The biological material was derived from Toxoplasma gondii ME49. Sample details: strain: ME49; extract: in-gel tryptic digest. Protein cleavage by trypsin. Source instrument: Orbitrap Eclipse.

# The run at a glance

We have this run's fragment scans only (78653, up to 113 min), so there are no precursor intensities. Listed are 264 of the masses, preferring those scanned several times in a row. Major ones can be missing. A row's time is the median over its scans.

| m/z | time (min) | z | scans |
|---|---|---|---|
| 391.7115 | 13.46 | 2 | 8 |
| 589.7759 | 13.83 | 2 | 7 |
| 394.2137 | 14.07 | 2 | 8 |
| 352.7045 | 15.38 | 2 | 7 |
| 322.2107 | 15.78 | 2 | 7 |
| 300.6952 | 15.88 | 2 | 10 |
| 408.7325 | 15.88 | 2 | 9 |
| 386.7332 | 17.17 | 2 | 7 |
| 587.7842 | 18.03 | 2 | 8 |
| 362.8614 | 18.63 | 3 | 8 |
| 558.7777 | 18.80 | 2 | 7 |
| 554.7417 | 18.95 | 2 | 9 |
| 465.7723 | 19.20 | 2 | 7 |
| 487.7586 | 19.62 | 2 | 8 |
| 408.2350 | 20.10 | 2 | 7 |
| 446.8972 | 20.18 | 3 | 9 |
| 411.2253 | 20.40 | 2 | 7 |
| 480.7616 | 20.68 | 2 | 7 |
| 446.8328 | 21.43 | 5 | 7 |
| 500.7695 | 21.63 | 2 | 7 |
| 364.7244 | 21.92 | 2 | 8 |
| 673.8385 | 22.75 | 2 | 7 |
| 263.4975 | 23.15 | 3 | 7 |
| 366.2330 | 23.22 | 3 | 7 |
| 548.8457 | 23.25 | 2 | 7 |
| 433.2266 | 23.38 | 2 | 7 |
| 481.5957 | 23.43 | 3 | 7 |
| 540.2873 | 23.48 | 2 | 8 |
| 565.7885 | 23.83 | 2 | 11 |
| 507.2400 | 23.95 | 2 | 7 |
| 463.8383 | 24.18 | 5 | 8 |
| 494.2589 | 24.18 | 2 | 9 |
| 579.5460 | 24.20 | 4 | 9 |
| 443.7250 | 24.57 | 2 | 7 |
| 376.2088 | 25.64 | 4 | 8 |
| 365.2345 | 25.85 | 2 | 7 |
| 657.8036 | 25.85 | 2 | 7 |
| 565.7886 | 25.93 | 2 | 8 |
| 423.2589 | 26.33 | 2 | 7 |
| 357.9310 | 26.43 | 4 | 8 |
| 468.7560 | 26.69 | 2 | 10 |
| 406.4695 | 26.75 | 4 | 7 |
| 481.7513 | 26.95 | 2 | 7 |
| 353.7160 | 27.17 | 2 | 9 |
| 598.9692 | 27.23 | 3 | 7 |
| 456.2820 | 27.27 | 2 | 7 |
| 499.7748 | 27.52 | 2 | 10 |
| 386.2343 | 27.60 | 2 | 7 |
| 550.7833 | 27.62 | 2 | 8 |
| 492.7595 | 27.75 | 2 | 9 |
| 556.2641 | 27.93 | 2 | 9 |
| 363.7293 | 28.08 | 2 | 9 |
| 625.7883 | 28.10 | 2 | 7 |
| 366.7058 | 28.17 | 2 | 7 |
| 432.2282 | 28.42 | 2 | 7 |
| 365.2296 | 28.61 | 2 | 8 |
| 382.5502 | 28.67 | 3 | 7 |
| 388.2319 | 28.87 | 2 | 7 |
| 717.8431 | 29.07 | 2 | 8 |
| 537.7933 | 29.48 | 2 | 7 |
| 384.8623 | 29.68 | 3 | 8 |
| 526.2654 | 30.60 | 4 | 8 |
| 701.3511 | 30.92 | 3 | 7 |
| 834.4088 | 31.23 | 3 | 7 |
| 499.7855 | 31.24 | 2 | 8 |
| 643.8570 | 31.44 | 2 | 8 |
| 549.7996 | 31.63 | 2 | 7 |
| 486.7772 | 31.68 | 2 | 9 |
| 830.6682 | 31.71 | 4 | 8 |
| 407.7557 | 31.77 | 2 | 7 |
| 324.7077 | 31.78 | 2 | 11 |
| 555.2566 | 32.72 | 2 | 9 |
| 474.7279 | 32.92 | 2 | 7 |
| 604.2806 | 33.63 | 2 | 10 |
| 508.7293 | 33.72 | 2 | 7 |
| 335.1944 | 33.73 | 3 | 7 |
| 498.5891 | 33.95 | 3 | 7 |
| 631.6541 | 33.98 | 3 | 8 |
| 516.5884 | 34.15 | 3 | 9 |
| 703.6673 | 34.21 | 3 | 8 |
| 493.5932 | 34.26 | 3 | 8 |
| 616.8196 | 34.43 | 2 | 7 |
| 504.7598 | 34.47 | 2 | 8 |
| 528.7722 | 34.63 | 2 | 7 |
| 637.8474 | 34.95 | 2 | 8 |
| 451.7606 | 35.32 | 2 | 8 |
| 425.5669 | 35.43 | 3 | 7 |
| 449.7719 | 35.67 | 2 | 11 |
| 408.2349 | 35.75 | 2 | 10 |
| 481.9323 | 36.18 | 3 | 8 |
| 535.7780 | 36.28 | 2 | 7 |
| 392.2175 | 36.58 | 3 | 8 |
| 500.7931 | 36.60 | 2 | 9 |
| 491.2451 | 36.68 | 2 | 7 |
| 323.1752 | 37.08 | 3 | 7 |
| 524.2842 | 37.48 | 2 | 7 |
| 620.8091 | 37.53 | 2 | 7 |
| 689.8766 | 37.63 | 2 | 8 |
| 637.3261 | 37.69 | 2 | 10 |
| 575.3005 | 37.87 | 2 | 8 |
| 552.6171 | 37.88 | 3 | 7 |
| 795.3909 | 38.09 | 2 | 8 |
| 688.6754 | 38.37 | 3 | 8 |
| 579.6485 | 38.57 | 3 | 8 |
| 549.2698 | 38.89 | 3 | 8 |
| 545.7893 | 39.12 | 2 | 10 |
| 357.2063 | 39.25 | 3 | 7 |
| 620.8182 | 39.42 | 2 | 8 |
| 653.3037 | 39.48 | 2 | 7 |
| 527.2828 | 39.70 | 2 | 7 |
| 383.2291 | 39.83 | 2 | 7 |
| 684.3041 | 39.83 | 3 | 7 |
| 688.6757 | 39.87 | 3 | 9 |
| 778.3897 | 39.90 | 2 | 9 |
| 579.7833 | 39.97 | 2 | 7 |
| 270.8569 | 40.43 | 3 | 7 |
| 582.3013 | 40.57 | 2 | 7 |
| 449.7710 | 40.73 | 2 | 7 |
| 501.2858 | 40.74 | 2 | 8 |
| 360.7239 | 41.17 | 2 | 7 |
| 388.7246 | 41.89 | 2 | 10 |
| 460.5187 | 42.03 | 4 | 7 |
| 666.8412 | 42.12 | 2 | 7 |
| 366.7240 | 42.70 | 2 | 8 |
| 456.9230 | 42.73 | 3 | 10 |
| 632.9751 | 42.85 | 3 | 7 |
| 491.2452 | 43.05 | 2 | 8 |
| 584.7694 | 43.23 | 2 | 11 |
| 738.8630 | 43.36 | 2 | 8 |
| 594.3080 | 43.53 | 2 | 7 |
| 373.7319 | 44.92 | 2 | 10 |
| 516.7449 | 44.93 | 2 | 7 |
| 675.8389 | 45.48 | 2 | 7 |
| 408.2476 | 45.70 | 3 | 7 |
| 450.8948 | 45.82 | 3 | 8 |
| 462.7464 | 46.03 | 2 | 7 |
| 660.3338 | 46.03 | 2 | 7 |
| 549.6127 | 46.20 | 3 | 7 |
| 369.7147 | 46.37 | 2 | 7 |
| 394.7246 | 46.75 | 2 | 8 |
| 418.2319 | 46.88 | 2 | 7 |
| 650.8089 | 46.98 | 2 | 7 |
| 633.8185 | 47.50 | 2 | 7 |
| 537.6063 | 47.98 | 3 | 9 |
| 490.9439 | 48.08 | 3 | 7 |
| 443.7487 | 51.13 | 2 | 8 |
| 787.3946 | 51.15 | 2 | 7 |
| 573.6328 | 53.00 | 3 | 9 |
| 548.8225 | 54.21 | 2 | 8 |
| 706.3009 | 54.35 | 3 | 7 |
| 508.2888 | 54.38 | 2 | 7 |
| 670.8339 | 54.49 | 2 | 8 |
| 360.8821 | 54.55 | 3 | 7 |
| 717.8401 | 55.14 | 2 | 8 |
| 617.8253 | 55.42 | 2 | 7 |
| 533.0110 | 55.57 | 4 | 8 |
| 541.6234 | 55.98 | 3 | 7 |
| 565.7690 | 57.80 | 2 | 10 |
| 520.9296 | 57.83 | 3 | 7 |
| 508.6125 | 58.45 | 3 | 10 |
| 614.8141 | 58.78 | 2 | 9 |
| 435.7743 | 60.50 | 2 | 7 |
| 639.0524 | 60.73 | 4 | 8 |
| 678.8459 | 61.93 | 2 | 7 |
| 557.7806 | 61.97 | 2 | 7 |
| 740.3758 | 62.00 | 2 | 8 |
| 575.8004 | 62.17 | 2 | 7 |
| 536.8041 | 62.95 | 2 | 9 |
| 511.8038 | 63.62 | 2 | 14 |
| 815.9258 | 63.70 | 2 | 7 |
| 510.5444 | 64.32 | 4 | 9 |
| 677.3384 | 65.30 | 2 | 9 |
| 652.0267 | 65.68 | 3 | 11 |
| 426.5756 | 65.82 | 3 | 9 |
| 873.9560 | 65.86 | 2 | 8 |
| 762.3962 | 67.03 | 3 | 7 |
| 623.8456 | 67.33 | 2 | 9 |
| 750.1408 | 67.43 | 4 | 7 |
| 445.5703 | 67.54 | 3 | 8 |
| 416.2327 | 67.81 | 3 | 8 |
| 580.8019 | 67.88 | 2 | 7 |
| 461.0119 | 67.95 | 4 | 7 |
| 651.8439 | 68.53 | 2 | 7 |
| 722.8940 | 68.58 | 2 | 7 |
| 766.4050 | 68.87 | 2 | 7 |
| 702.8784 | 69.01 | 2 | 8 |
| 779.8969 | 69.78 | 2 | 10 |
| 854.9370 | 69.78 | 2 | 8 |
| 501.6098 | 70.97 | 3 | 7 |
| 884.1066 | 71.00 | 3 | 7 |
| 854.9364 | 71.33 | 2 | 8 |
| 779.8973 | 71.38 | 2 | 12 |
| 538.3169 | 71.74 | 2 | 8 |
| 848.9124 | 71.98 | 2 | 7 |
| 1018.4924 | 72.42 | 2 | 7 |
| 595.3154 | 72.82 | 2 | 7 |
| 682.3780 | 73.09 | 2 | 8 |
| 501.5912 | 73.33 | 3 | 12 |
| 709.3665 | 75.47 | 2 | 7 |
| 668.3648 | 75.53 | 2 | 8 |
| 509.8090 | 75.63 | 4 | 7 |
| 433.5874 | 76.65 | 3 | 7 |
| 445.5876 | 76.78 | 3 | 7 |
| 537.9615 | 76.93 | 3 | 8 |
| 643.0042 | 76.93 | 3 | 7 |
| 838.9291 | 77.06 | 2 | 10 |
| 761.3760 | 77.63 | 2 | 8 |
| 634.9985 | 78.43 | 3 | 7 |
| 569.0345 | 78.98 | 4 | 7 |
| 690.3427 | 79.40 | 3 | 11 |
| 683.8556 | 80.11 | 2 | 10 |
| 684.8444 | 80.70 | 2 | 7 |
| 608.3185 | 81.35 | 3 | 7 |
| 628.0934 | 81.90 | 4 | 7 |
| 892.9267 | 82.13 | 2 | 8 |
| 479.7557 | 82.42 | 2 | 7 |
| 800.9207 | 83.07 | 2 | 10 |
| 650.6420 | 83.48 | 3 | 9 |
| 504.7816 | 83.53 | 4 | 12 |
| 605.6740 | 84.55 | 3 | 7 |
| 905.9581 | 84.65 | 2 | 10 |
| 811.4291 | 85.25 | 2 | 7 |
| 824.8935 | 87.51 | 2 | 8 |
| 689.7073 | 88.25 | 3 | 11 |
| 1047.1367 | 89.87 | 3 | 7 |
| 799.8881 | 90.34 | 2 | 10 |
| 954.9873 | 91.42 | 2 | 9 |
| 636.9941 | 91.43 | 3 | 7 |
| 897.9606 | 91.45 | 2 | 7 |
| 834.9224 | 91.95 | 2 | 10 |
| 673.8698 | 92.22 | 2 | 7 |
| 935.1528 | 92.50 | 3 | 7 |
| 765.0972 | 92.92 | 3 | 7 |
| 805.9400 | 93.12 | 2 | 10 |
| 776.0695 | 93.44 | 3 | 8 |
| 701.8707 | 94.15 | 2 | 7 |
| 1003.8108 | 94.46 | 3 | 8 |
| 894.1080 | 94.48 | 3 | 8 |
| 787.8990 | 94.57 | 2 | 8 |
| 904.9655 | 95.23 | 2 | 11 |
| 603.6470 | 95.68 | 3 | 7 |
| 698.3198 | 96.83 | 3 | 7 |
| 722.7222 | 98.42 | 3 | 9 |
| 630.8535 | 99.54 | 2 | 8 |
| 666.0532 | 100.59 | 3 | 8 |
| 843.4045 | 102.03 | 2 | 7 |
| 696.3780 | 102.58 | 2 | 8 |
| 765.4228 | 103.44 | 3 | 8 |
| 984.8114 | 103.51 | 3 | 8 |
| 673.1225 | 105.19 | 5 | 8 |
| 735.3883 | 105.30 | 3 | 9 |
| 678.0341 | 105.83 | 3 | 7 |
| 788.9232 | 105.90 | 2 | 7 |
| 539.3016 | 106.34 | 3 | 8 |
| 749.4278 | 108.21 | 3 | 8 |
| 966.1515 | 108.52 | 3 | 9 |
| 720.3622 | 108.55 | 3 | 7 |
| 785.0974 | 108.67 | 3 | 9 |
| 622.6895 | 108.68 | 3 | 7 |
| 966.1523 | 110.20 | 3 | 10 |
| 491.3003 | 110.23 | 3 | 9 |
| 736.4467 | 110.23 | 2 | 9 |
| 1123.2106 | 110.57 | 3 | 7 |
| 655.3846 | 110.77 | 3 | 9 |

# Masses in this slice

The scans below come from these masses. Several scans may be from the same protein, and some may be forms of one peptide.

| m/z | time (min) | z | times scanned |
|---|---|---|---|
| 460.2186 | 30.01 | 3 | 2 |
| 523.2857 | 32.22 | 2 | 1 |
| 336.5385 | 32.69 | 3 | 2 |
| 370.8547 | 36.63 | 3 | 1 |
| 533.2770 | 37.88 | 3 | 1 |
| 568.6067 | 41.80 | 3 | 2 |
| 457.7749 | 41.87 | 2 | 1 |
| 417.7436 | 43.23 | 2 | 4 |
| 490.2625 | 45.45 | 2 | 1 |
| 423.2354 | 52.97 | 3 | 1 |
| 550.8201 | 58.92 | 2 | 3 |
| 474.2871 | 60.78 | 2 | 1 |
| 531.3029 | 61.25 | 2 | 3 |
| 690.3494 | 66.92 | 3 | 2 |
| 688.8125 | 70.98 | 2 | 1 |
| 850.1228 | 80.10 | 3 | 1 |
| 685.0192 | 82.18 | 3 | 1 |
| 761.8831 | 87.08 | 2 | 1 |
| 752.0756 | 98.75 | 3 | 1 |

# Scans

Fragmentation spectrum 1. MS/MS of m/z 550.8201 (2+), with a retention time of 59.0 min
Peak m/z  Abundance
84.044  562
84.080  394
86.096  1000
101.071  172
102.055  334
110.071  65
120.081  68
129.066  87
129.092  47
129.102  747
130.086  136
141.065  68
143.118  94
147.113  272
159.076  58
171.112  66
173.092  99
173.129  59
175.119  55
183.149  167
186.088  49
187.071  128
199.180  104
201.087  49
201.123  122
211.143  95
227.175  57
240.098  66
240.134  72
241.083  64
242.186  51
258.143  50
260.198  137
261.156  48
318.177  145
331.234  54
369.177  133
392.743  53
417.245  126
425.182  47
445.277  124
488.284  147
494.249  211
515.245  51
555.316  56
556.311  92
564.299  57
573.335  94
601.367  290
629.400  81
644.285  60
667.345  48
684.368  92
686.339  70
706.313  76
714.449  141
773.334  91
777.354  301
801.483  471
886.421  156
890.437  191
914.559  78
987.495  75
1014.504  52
Fragment ions: 147.113 [y1 +K], 261.156 [y2 +N], 318.177 [y3 +G], 417.245 [y4 +V], 488.284 [y5 +A], 601.367 [y6 +I], 714.449 [y7 +I], 801.483 [y8 +S], 914.559 [y9 +I], 187.071 [b2 +AD], 129.102 [y1-H2O], 130.086 [y1-NH3], 369.177 [b4-H2O], 159.076 [a2], 84.080 [imm K-NH3], 86.096 [imm L/I]
Leading candidate: ADISIIAVGNK (prob. 0.99)
From: Ras family protein (TGME49_257340, A0A125YZS9)
Probable second peptide in the scan: AEKGEEEIKILEEQQNALK (4+, m/z 550.54): 201.087 [b2], 260.198 [y2], 331.234 [y3], 445.277 [y4], 515.245 [b5], 573.335 [y5], 644.285 [b6], 773.334 [b7], 886.421 [b8], 1014.504 [b9]

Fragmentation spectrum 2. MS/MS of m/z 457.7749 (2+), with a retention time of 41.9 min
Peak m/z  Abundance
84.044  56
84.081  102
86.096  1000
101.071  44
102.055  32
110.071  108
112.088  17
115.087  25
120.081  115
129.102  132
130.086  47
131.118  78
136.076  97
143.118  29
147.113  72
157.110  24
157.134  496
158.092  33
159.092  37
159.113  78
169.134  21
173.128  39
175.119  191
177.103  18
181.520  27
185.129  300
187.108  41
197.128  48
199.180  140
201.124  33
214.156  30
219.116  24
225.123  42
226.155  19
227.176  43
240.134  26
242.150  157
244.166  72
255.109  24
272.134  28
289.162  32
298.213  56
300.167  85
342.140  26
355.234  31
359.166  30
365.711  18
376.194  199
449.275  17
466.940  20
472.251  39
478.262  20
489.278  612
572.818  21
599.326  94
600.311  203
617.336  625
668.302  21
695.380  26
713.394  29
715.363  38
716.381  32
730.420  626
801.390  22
Fragment ions: 175.119 [y1 +R], 289.162 [y2 +N], 376.194 [y3 +S], 489.278 [y4 +L], 617.336 [y5 +Q], 730.420 [y6 +L], 365.711 [y6(2+)], 185.129 [b2 +AL], 298.213 [b3 +L], 157.110 [y1-H2O], 158.092 [y1-NH3], 272.134 [y2-NH3], 359.166 [y3-NH3], 472.251 [y4-NH3], 599.326 [y5-H2O], 600.311 [y5-NH3], 300.167 [y5-H2O(2+)], 713.394 [y6-NH3], 157.134 [a2], 173.128 [internal LS-CO], 199.180 [internal LL-CO], 201.124 [internal LS], 214.156 [internal LQ-CO], 227.176 [internal LL], 242.150 [internal LQ], 355.234 [internal LLQ], 84.044 [imm Q-NH3], 86.096 [imm L/I], 101.071 [imm Q], 112.088 [imm R-NH3]
Leading candidate: ALLQLSNR (prob. 0.99)
From: Folate-binding protein YgfZ protein (TGME49_267560, S8EYW2)

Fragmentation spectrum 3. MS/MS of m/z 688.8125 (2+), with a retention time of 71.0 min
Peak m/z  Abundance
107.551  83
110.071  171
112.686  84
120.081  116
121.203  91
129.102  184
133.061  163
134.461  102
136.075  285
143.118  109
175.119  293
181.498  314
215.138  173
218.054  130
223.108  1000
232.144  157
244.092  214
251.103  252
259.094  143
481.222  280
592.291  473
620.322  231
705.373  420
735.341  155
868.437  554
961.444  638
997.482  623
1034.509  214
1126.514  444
Fragment ions: 175.119 [y1 +R], 232.144 [y2 +G], 592.291 [y5 +SC(+57.02)L], 705.373 [y6 +L], 868.437 [y7 +Y], 997.482 [y8 +E], 1126.514 [y9 +E], 251.103 [b2 +SY], 223.108 [a2], 259.094 [internal EE], 136.075 [imm Y]
Leading candidate: SYEEYLSC(+57.02)LGR (prob. 0.99)
From: Folate-binding protein YgfZ protein (TGME49_267560, S8EYW2)

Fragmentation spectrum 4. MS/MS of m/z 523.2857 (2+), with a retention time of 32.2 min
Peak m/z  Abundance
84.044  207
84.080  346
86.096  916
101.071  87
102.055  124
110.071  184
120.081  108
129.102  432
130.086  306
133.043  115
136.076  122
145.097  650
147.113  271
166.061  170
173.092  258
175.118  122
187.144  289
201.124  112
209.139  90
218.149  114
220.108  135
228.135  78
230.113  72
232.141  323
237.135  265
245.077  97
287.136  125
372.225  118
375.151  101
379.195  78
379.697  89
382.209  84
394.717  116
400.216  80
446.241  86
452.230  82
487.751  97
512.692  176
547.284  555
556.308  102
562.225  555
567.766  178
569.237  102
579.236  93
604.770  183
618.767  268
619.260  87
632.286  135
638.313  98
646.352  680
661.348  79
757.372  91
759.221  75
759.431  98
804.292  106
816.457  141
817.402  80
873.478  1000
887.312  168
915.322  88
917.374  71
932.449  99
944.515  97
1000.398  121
Fragment ions: 175.118 [y1 +R], 232.141 [y2 +G], 547.284 [y5 +TVD], 646.352 [y6 +V], 759.431 [y7 +L], 816.457 [y8 +G], 873.478 [y9 +G], 944.515 [y10 +A], 173.092 [b2 +TA], 230.113 [b3 +G], 287.136 [b4 +G], 400.216 [b5 +L], 382.209 [b5-H2O], 145.097 [a2], 372.225 [a5], 201.124 [internal VT], 228.135 [internal GGL], 86.096 [imm L/I]
Leading candidate: TAGGLVTVDGR (prob. 0.99)
From: Folate-binding protein YgfZ protein (TGME49_267560, S8EYW2)

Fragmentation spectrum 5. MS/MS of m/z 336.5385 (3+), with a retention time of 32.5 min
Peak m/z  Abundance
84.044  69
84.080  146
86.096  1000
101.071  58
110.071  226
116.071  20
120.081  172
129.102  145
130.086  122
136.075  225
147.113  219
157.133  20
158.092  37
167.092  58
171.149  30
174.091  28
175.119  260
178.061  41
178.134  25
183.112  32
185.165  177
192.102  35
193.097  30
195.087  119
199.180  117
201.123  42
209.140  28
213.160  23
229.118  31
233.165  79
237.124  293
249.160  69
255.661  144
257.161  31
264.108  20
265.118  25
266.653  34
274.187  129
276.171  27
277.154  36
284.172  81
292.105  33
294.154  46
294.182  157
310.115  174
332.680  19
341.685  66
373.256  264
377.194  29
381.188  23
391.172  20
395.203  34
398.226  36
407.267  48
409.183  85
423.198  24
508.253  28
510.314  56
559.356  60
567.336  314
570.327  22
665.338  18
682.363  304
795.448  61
Fragment ions: 175.119 [y1 +R], 274.187 [y2 +V], 373.256 [y3 +V], 510.314 [y4 +H], 255.661 [y4(2+)], 567.336 [y5 +G], 284.172 [y5(2+)], 682.363 [y6 +D], 341.685 [y6(2+)], 795.448 [y7 +L], 398.226 [y7(2+)], 213.160 [b2 +VL], 158.092 [y1-NH3], 257.161 [y2-NH3], 665.338 [y6-NH3], 332.680 [y6-H2O(2+)], 185.165 [a2], 167.092 [internal GH-CO], 195.087 [internal GH], 201.123 [internal LD-CO], 229.118 [internal LD], 294.154 [internal GHV], 310.115 [internal DGH], 409.183 [internal DGHV], 423.198 [internal LDGH], 86.096 [imm L/I], 110.071 [imm H]
Leading candidate: VLLDGHVVR (prob. 0.99)
From: Folate-binding protein YgfZ protein (TGME49_267560, S8EYW2)

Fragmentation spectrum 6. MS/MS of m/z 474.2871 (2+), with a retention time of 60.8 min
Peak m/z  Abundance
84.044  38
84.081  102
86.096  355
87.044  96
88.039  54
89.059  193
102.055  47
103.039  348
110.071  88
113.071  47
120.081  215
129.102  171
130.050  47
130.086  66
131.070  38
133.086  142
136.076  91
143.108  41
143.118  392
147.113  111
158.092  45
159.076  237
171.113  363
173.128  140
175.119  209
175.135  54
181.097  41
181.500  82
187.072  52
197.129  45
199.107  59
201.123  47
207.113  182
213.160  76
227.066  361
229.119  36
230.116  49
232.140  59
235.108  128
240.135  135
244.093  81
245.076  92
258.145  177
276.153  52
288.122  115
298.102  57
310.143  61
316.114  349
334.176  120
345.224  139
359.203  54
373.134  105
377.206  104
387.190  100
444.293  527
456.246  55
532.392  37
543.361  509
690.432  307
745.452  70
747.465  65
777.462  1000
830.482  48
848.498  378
Fragment ions: 175.119 [y1 +R], 232.140 [y2 +G], 345.224 [y3 +L], 444.293 [y4 +V], 543.361 [y5 +V], 690.432 [y6 +F], 777.462 [y7 +S], 848.498 [y8 +A], 171.113 [b2 +VA], 258.145 [b3 +S], 158.092 [y1-NH3], 830.482 [y8-H2O], 240.135 [b3-H2O], 143.118 [a2], 159.076 [internal AS], 207.113 [internal SF-CO], 213.160 [internal VL], 235.108 [internal SF], 334.176 [internal SFV], 86.096 [imm L/I], 120.081 [imm F]
Leading candidate: VASFVVLGR (prob. 0.99)
From: Folate-binding protein YgfZ protein (TGME49_267560, S8EYW2)

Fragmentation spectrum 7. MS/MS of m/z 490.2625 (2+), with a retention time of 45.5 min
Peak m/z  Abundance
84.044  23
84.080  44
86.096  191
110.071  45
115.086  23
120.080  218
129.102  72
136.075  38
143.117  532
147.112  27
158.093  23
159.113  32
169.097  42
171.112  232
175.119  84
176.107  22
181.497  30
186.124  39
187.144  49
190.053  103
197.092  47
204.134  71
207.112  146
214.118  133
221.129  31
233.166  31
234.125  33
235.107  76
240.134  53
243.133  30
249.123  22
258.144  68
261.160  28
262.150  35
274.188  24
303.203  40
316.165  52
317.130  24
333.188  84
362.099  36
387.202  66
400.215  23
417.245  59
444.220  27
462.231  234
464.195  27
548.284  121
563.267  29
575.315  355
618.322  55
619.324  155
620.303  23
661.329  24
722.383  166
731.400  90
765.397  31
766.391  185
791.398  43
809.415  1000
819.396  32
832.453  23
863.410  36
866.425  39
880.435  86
Fragment ions: 175.119 [y1 +R], 262.150 [y2 +S], 333.188 [y3 +A], 462.231 [y4 +E], 575.315 [y5 +L], 722.383 [y6 +F], 809.415 [y7 +S], 171.112 [b2 +AV], 258.144 [b3 +S], 158.093 [y1-NH3], 316.165 [y3-NH3], 444.220 [y4-H2O], 791.398 [y7-H2O], 240.134 [b3-H2O], 387.202 [b4-H2O], 143.117 [a2], 207.112 [internal SF-CO], 233.166 [internal FL-CO], 235.107 [internal SF], 243.133 [internal LE], 261.160 [internal FL], 84.044 [imm E-H2O], 86.096 [imm L/I], 120.080 [imm F]
Leading candidate: AVSFLEASR (prob. 0.99)
From: Ras family protein (TGME49_257340, A0A125YZS9)

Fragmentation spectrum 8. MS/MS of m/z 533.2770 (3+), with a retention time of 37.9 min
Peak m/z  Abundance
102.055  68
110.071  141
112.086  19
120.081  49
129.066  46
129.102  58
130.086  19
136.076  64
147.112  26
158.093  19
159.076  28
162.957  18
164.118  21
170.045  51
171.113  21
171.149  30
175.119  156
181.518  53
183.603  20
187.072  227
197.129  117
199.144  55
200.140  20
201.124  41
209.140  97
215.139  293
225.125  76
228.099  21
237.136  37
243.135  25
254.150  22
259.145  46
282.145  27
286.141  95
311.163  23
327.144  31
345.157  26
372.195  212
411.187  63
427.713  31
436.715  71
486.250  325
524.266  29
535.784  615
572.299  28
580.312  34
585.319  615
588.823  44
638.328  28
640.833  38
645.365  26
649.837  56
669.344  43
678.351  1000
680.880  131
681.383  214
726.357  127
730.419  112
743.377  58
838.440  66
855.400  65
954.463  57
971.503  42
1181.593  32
Fragment ions: 175.119 [y1 +R], 259.145 [y4(2+) +RGE], 743.377 [y6 +PE], 372.195 [y6(2+)], 436.715 [y7(2+) +E], 486.250 [y8(2+) +V], 535.784 [y9(2+) +V], 585.319 [y10(2+) +V], 649.837 [y11(2+) +E], 678.351 [y12(2+) +G], 243.135 [b2 +EI], 158.093 [y1-NH3], 726.357 [y6-NH3], 855.400 [y7-NH3], 427.713 [y7-H2O(2+)], 954.463 [y8-NH3], 640.833 [y11-H2O(2+)], 669.344 [y12-H2O(2+)], 225.125 [b2-H2O], 282.145 [b3-H2O], 411.187 [b4-H2O], 102.055 [a1], 215.139 [a2], 159.076 [internal GE-CO], 171.113 [internal IG], 171.149 [internal VV-CO], 187.072 [internal GE], 199.144 [internal VV], 286.141 [internal GEV], 112.086 [imm R-NH3]
Leading candidate: EIGEVVVEPERGER (prob. 0.99)
From: Folate-binding protein YgfZ protein (TGME49_267560, S8EYW2)

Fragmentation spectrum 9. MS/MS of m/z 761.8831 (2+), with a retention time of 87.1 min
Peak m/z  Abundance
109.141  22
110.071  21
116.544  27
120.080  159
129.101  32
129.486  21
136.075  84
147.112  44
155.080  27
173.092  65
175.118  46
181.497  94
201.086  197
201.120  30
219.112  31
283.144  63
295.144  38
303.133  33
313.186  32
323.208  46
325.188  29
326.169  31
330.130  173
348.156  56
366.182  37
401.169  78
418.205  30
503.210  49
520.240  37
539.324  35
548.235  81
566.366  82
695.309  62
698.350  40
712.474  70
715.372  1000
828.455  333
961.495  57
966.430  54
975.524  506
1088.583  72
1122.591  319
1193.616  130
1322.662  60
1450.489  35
Fragment ions: 175.118 [y1 +R], 418.205 [y4 +GGE], 715.372 [y7 +PSL], 828.455 [y8 +I], 975.524 [y9 +F], 1122.591 [y10 +F], 1193.616 [y11 +A], 1322.662 [y12 +E], 201.086 [b2 +AE], 330.130 [b3 +E], 401.169 [b4 +A], 548.235 [b5 +F], 695.309 [b6 +F], 698.350 [y7-NH3], 173.092 [a2], 520.240 [a5], 219.112 [internal AF], 295.144 [internal FF], 348.156 [internal EAF], 366.182 [internal AFF], 120.080 [imm F]
Leading candidate: AEEAFFIPSLGGER (prob. 0.99)
From: Folate-binding protein YgfZ protein (TGME49_267560, S8EYW2)

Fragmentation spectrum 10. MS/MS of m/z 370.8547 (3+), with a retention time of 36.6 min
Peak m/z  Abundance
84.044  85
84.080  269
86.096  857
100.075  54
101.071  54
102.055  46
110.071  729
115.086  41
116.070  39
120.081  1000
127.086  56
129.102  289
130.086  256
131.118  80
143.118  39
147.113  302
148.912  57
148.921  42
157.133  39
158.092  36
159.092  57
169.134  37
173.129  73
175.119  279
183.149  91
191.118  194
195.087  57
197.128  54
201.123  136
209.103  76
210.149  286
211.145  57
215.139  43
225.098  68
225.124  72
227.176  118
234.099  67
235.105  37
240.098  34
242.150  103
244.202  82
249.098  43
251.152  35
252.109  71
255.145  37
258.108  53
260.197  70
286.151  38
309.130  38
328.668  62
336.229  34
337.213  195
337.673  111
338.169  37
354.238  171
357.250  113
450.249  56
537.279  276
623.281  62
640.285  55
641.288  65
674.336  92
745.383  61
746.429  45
Fragment ions: 175.119 [y1 +R], 450.249 [y3 +FQ], 537.279 [y4 +S], 674.336 [y5 +H], 337.673 [y5(2+)], 745.383 [y6 +A], 158.092 [y1-NH3], 286.151 [y2-NH3], 328.668 [y5-H2O(2+)], 191.118 [a2], 84.044 [imm Q-NH3], 101.071 [imm Q], 110.071 [imm H], 120.081 [imm F]
Leading candidate: AFFAHSFQR (prob. 0.99)
From: Folate-binding protein YgfZ protein (TGME49_267560, S8EYW2)

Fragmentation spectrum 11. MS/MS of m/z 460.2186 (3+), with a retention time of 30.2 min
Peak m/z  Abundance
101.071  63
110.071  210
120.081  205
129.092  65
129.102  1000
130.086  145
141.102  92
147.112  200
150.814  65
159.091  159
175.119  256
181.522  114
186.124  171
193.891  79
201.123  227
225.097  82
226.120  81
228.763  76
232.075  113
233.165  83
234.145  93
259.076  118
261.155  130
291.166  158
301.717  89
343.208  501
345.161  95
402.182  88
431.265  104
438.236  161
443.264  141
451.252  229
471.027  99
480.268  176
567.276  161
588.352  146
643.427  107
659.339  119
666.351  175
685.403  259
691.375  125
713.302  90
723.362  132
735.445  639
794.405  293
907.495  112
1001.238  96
Fragment ions: 147.112 [y1 +K], 234.145 [y2 +S], 291.166 [y3 +G], 438.236 [y4 +F], 567.276 [y5 +E], 666.351 [y6 +V], 723.362 [y7 +G], 713.302 [b7], 129.102 [y1-H2O], 130.086 [y1-NH3], 110.071 [imm H], 120.081 [imm F]
Leading candidate: GC(+57.02)SHTIGVEFGSK (prob. 0.99)
From: Ras family protein (TGME49_257340, A0A125YZS9)

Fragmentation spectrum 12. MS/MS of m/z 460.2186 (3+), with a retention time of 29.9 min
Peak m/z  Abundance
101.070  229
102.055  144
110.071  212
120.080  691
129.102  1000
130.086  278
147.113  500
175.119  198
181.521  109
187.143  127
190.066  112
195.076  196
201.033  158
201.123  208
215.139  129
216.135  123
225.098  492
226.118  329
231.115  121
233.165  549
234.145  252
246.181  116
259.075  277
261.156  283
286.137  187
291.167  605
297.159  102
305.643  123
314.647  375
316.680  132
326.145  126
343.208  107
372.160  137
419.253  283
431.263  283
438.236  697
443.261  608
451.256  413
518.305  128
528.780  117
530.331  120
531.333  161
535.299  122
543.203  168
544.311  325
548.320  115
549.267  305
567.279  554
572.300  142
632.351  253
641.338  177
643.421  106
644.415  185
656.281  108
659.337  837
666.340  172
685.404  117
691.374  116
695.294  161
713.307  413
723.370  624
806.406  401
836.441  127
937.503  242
Same precursor as scan 11 and at about the same time. The peaks in common include that scan's b7, y1, y2, y3, y4, y5, y6 and y7.
Fragment ions: 147.113 [y1 +K], 234.145 [y2 +S], 291.167 [y3 +G], 438.236 [y4 +F], 567.279 [y5 +E], 666.340 [y6 +V], 723.370 [y7 +G], 836.441 [y8 +I], 937.503 [y9 +T], 543.203 [b5], 656.281 [b6 +I], 713.307 [b7 +G], 129.102 [y1-H2O], 130.086 [y1-NH3], 216.135 [y2-H2O], 549.267 [y5-H2O], 528.780 [y10-H2O(2+)], 572.300 [y11-H2O(2+)], 695.294 [b7-H2O], 190.066 [a2], 326.145 [internal SHT], 102.055 [imm E], 110.071 [imm H], 120.080 [imm F]
Leading candidate: GC(+57.02)SHTIGVEFGSK (prob. 0.99)
From: Ras family protein (TGME49_257340, A0A125YZS9)

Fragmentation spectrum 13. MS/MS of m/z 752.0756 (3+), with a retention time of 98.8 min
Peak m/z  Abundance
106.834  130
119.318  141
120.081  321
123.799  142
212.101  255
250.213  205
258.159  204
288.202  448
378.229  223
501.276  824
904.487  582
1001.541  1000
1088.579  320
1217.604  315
Fragment ions: 288.202 [y2 +LR], 904.487 [y7], 1001.541 [y8 +P], 501.276 [y8(2+)], 1088.579 [y9 +S], 212.101 [b3-H2O]
Leading candidate: ASAPSSLLASPALSPPQLYDLR (prob. 0.60)
From: Folate-binding protein YgfZ protein (TGME49_267560, S8EYW2), if the peptide is right

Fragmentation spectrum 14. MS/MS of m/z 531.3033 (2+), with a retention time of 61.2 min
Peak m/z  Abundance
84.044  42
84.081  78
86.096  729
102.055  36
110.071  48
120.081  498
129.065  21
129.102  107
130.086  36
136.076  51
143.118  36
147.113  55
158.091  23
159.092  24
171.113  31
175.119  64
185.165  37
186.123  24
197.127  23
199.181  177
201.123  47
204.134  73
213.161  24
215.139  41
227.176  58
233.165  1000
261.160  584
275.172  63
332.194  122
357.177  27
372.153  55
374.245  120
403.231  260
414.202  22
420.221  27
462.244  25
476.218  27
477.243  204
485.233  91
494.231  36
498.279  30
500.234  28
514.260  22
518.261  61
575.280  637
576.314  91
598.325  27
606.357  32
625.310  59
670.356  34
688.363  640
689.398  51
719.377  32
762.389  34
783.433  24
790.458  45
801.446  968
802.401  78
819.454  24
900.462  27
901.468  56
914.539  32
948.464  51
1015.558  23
Fragment ions: 147.113 [y1 +K], 204.134 [y2 +G], 275.172 [y3 +A], 332.194 [y4 +G], 403.231 [y5 +A], 518.261 [y6 +D], 575.280 [y7 +G], 688.363 [y8 +I], 801.446 [y9 +I], 914.539 [y10 +I], 261.160 [b2 +FI], 374.245 [b3 +I], 129.102 [y1-H2O], 130.086 [y1-NH3], 186.123 [y2-H2O], 670.356 [y8-H2O], 783.433 [y9-H2O], 233.165 [a2], 129.065 [internal AG], 143.118 [internal IG-CO], 171.113 [internal IG], 199.181 [internal II-CO], 227.176 [internal II], 357.177 [internal IGDA], 84.081 [imm K-NH3], 86.096 [imm L/I], 120.081 [imm F]
Leading candidate: FIIIGDAGAGK (prob. 0.99)
From: Ras family protein (TGME49_257340, A0A125YZS9)

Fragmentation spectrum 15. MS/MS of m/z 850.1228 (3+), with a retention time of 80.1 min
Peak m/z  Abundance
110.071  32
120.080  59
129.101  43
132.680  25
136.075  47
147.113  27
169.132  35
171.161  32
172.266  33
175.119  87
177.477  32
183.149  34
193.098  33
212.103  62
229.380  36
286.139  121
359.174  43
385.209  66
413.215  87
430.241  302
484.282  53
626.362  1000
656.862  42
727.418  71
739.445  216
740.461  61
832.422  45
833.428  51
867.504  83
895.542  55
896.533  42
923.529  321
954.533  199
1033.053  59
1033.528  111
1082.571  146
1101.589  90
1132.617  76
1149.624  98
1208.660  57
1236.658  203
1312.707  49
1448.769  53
Fragment ions: 175.119 [y1 +R], 430.241 [y4 +PAS], 626.362 [y6 +PV], 739.445 [y7 +L], 867.504 [y8 +Q], 954.533 [y9 +S], 1101.589 [y10 +F], 1312.707 [y12 +PN], 656.862 [y12(2+)], 1033.053 [y19(2+)], 1082.571 [y20(2+) +V], 286.139 [b3 +GDL], 385.209 [b4 +V], 484.282 [b5 +V], 727.418 [b7 +SR], 923.529 [b9 +PV], 1149.624 [b11 +PE], 1236.658 [b12 +S], 413.215 [y4-NH3], 832.422 [b16-H2O(2+)], 1208.660 [a12], 212.103 [internal PN], 359.174 [internal PNF], 120.080 [imm F]
Leading candidate: GDLVVSRPVPESPNFSQLPVPASR (prob. 0.99)
From: Folate-binding protein YgfZ protein (TGME49_267560, S8EYW2)

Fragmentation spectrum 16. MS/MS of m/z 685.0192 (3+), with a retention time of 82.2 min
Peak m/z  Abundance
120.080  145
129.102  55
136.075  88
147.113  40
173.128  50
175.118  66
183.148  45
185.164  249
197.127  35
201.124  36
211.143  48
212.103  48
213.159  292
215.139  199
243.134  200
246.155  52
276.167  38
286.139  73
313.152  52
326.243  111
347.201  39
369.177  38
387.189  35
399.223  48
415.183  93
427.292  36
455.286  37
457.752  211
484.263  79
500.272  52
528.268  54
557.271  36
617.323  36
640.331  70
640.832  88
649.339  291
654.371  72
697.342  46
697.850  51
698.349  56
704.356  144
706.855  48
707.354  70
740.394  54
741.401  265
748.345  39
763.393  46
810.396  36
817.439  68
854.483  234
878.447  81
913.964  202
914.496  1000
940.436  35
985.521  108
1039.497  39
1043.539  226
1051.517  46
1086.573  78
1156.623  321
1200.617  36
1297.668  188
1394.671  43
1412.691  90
Fragment ions: 175.118 [y1 +R], 276.167 [y2 +T], 347.201 [y3 +A], 484.263 [y4 +H], 654.371 [y6 +GI], 741.401 [y7 +S], 854.483 [y8 +I], 985.521 [y9 +M], 1086.573 [y10 +T], 1200.617 [y11 +N], 1297.668 [y12 +P], 649.339 [y12(2+)], 1412.691 [y13 +D], 706.855 [y13(2+)], 763.393 [y14(2+) +I], 243.134 [b2 +IE], 415.183 [b4 +DG], 528.268 [b5 +L], 640.331 [y12-H2O(2+)], 640.832 [y12-NH3(2+)], 1394.671 [y13-H2O], 697.850 [y13-H2O(2+)], 215.139 [a2], 387.189 [a4], 500.272 [a5], 286.139 [internal DGL], 313.152 [internal PNT], 399.223 [internal DGLI], 557.271 [internal PNTMI], 698.349 [y13-H2O(2+) iso1], 707.354 [y13(2+) iso1]
Leading candidate: IEDGLIDPNTMISGIHATR (prob. 0.99)
From: Ras family protein (TGME49_257340, A0A125YZS9)

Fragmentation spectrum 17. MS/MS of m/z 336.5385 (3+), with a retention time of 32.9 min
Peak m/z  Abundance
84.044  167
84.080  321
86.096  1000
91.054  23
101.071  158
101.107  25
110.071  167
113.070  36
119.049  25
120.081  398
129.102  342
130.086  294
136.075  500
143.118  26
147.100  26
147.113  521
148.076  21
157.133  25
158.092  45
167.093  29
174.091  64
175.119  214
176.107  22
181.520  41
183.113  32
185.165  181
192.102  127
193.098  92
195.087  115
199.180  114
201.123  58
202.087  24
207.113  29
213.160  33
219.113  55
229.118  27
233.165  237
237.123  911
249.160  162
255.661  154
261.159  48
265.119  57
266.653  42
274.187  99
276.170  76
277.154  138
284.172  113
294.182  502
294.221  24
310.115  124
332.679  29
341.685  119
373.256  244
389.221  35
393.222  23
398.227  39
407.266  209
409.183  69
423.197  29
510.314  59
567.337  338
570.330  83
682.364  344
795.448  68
The same precursor as scan 5 and at about the same time. The peaks in common include scan 5's y4, y4(2+), y5, y5(2+), y6, y6(2+), y7 and y7(2+).
Fragment ions: 175.119 [y1 +R], 274.187 [y2 +V], 373.256 [y3 +V], 510.314 [y4 +H], 255.661 [y4(2+)], 567.337 [y5 +G], 284.172 [y5(2+)], 682.364 [y6 +D], 341.685 [y6(2+)], 795.448 [y7 +L], 398.227 [y7(2+)], 213.160 [b2 +VL], 158.092 [y1-NH3], 332.679 [y6-H2O(2+)], 389.221 [y7-H2O(2+)], 185.165 [a2], 310.115 [internal DGH], 393.222 [internal GHVV], 409.183 [internal DGHV], 423.197 [internal LDGH], 86.096 [imm L/I], 110.071 [imm H]
Leading candidate: VLLDGHVVR (prob. 0.99)
From: Folate-binding protein YgfZ protein (TGME49_267560, S8EYW2)

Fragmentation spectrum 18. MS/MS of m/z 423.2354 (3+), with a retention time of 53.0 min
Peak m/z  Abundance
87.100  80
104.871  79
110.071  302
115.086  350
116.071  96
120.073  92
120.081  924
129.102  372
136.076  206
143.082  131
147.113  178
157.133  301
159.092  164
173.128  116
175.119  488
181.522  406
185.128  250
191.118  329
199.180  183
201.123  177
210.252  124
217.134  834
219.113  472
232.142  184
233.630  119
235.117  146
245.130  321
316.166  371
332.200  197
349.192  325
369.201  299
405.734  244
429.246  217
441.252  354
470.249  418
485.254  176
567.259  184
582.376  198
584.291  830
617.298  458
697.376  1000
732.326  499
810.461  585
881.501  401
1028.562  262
Fragment ions: 175.119 [y1 +R], 232.142 [y2 +G], 369.201 [y3 +H], 470.249 [y4 +T], 584.291 [y5 +N], 697.376 [y6 +L], 349.192 [y6(2+)], 810.461 [y7 +L], 405.734 [y7(2+)], 881.501 [y8 +A], 441.252 [y8(2+)], 1028.562 [y9 +F], 143.082 [b2 +AA], 115.086 [a2], 157.133 [internal AL-CO], 185.128 [internal AL], 191.118 [internal FA-CO], 217.134 [internal PF-CO], 219.113 [internal FA], 245.130 [internal PF], 316.166 [internal APF], 332.200 [internal FAL], 110.071 [imm H], 120.081 [imm F]
Leading candidate: AAPFALLNTHGR (prob. 0.99)
From: Folate-binding protein YgfZ protein (TGME49_267560, S8EYW2)

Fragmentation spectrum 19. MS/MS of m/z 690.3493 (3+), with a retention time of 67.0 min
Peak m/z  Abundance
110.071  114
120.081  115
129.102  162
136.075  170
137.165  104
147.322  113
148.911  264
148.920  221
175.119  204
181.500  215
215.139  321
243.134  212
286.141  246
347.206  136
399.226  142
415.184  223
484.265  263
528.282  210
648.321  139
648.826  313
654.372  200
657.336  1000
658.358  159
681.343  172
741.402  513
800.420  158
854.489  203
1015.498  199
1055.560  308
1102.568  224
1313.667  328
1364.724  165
Compared with scan 16, the neutral mass is about 15.99 Da heavier. Recurring here: that scan's b2, b4, y1, y3, y4, y6, y7 and y8. Moved by the same mass, divided by the ion's charge: that scan's y10 to 1102.568, y12 to 1313.667, y12(2+) to 657.336.
Fragment ions: 175.119 [y1 +R], 347.206 [y3 +AT], 484.265 [y4 +H], 654.372 [y6 +GI], 741.402 [y7 +S], 854.489 [y8 +I], 1102.568 [y10 +TM(+15.99)], 1313.667 [y12 +PN], 657.336 [y12(2+)], 243.134 [b2 +IE], 415.184 [b4 +DG], 648.826 [y12-NH3(2+)], 215.139 [a2], 286.141 [internal DGL], 399.226 [internal DGLI], 110.071 [imm H]
Leading candidate: IEDGLIDPNTM(+15.99)ISGIHATR (prob. 0.99)
From: Ras family protein (TGME49_257340, A0A125YZS9)

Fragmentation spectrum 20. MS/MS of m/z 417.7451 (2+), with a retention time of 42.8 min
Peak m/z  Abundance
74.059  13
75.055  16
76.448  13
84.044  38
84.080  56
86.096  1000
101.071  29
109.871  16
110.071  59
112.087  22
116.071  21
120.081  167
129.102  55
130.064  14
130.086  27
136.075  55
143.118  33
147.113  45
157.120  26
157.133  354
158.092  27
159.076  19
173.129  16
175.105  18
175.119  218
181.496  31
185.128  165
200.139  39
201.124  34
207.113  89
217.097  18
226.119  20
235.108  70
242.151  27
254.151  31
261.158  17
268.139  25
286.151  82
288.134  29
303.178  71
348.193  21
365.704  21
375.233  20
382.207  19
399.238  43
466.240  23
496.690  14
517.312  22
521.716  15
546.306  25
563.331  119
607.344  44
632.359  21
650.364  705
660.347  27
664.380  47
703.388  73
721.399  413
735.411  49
Fragment ions: 175.119 [y1 +R], 303.178 [y2 +Q], 563.331 [y4 +FL], 650.364 [y5 +S], 721.399 [y6 +A], 185.128 [b2 +LA], 158.092 [y1-NH3], 286.151 [y2-NH3], 399.238 [y3-NH3], 546.306 [y4-NH3], 703.388 [y6-H2O], 254.151 [b3-H2O], 157.133 [a2], 159.076 [internal AS], 207.113 [internal SF-CO], 217.097 [internal SF-H2O], 235.108 [internal SF], 242.151 [internal LQ], 261.158 [internal FL], 348.193 [internal SFL], 84.044 [imm Q-NH3], 86.096 [imm L/I], 101.071 [imm Q], 112.087 [imm R-NH3], 120.081 [imm F]
Leading candidate: LASFLQR (prob. 0.90); alternatively LASLFQR (prob. 0.10)
More than one sequence is compatible with the scan.
From: Folate-binding protein YgfZ protein (TGME49_267560, S8EYW2)

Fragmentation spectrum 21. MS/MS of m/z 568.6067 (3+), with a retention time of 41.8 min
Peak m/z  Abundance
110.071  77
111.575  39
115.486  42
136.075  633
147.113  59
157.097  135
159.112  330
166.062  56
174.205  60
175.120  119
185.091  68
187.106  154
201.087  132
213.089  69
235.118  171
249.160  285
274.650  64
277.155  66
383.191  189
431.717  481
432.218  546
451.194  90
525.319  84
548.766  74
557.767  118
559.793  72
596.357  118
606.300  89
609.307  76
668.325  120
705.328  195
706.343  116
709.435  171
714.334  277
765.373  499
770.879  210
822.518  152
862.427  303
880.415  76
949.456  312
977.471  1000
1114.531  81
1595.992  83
Fragment ions: 175.120 [y1 +R], 609.307 [y5], 706.343 [y6 +P], 880.415 [y8 +SS], 977.471 [y9 +P], 1114.531 [y10 +H], 557.767 [y10(2+)], 606.300 [y11(2+) +P], 714.334 [y13(2+) +ES], 770.879 [y14(2+) +L], 277.155 [b2 +YL], 548.766 [y10-H2O(2+)], 705.328 [y13-H2O(2+)], 249.160 [a2], 157.097 [internal SP-CO], 185.091 [internal SP], 235.118 [internal PH], 451.194 [internal ESPH], 110.071 [imm H], 136.075 [imm Y]
Leading candidate: YLESPHPSSPSEFAR (prob. 0.99)
From: Folate-binding protein YgfZ protein (TGME49_267560, S8EYW2)
Probable second peptide in the scan: SVSPPC(+57.02)YLGR (2+, m/z 568.28): 187.106 [b2], 668.325 [y5], 765.373 [y6], 862.427 [y7], 949.456 [y8]

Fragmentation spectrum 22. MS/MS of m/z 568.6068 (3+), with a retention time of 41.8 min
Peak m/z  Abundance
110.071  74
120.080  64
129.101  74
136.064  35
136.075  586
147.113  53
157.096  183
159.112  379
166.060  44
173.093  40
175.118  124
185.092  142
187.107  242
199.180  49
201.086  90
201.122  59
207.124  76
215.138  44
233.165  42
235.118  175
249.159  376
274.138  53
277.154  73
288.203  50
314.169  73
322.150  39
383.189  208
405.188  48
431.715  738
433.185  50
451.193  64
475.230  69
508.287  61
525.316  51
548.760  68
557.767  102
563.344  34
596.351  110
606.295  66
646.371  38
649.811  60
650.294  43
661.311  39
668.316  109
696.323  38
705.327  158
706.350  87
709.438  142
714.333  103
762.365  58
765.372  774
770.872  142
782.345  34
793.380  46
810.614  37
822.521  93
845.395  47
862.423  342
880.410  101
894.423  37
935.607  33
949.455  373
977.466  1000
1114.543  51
Same precursor as scan 21 and at about the same time. Recurring here: scan 21's y6, y8, y9, y10, y10(2+), y11(2+), y13(2+) and y14(2+).
Fragment ions: 175.118 [y1 +R], 706.350 [y6], 793.380 [y7 +S], 880.410 [y8 +S], 977.466 [y9 +P], 1114.543 [y10 +H], 557.767 [y10(2+)], 606.295 [y11(2+) +P], 649.811 [y12(2+) +S], 714.333 [y13(2+) +E], 770.872 [y14(2+) +L], 277.154 [b2 +YL], 548.760 [y10-H2O(2+)], 705.327 [y13-H2O(2+)], 762.365 [y14-NH3(2+)], 249.159 [a2], 322.150 [internal SPH], 451.193 [internal ESPH], 110.071 [imm H], 120.080 [imm F], 136.075 [imm Y]
Leading candidate: YLESPHPSSPSEFAR (prob. 0.99)
From: Folate-binding protein YgfZ protein (TGME49_267560, S8EYW2)
Probable second peptide in the scan: SVSPPC(+57.02)YLGR (2+, m/z 568.28): 187.107 [b2], 274.138 [b3], 508.287 [y4], 668.316 [y5], 765.372 [y6], 862.423 [y7], 949.455 [y8]

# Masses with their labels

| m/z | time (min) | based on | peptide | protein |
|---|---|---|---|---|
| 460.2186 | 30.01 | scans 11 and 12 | GC(+57.02)SHTIGVEFGSK | Ras family protein (A0A125YZS9) |
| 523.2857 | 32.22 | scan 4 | TAGGLVTVDGR | Folate-binding protein YgfZ protein (S8EYW2) |
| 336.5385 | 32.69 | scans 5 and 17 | VLLDGHVVR | Folate-binding protein YgfZ protein (S8EYW2) |
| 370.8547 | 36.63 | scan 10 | AFFAHSFQR | Folate-binding protein YgfZ protein (S8EYW2) |
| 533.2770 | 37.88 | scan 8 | EIGEVVVEPERGER | Folate-binding protein YgfZ protein (S8EYW2) |
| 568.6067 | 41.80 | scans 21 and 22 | YLESPHPSSPSEFAR | Folate-binding protein YgfZ protein (S8EYW2) |
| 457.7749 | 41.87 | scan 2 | ALLQLSNR | Folate-binding protein YgfZ protein (S8EYW2) |
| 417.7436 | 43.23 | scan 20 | LASFLQR | Folate-binding protein YgfZ protein (S8EYW2) |
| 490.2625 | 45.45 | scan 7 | AVSFLEASR | Ras family protein (A0A125YZS9) |
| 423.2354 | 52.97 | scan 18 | AAPFALLNTHGR | Folate-binding protein YgfZ protein (S8EYW2) |
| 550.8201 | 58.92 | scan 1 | ADISIIAVGNK | Ras family protein (A0A125YZS9) |
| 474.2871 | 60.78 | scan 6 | VASFVVLGR | Folate-binding protein YgfZ protein (S8EYW2) |
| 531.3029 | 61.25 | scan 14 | FIIIGDAGAGK | Ras family protein (A0A125YZS9) |
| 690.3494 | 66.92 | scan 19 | IEDGLIDPNTM(+15.99)ISGIHATR | Ras family protein (A0A125YZS9) |
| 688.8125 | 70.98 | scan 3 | SYEEYLSC(+57.02)LGR | Folate-binding protein YgfZ protein (S8EYW2) |
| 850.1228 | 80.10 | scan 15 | GDLVVSRPVPESPNFSQLPVPASR | Folate-binding protein YgfZ protein (S8EYW2) |
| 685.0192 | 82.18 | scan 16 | IEDGLIDPNTMISGIHATR | Ras family protein (A0A125YZS9) |
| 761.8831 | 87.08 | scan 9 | AEEAFFIPSLGGER | Folate-binding protein YgfZ protein (S8EYW2) |
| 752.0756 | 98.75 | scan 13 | ASAPSSLLASPALSPPQLYDLR (uncertain) | Folate-binding protein YgfZ protein (S8EYW2), if the peptide is right |

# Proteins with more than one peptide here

- Scans 1, 7, 11, 12, 14, 16 and 19: 5 peptides of Ras family protein (TGME49_257340, A0A125YZS9). These scans cover residues 17-27, 42-54, 118-128, 136-144 and 179-197 of its 214 residues.
- Scans 2, 3, 4, 5, 6, 8, 9, 10, 15, 17, 18, 20, 21 and 22: 12 peptides of Folate-binding protein YgfZ protein (TGME49_267560, S8EYW2). These scans cover residues 390-404, 490-510, 546-552, 763-773, 917-924, 927-949, 970-993, 1268-1281, 1303-1313 and 1381-1389 of its 1428 residues. Scan 13 may belong here too.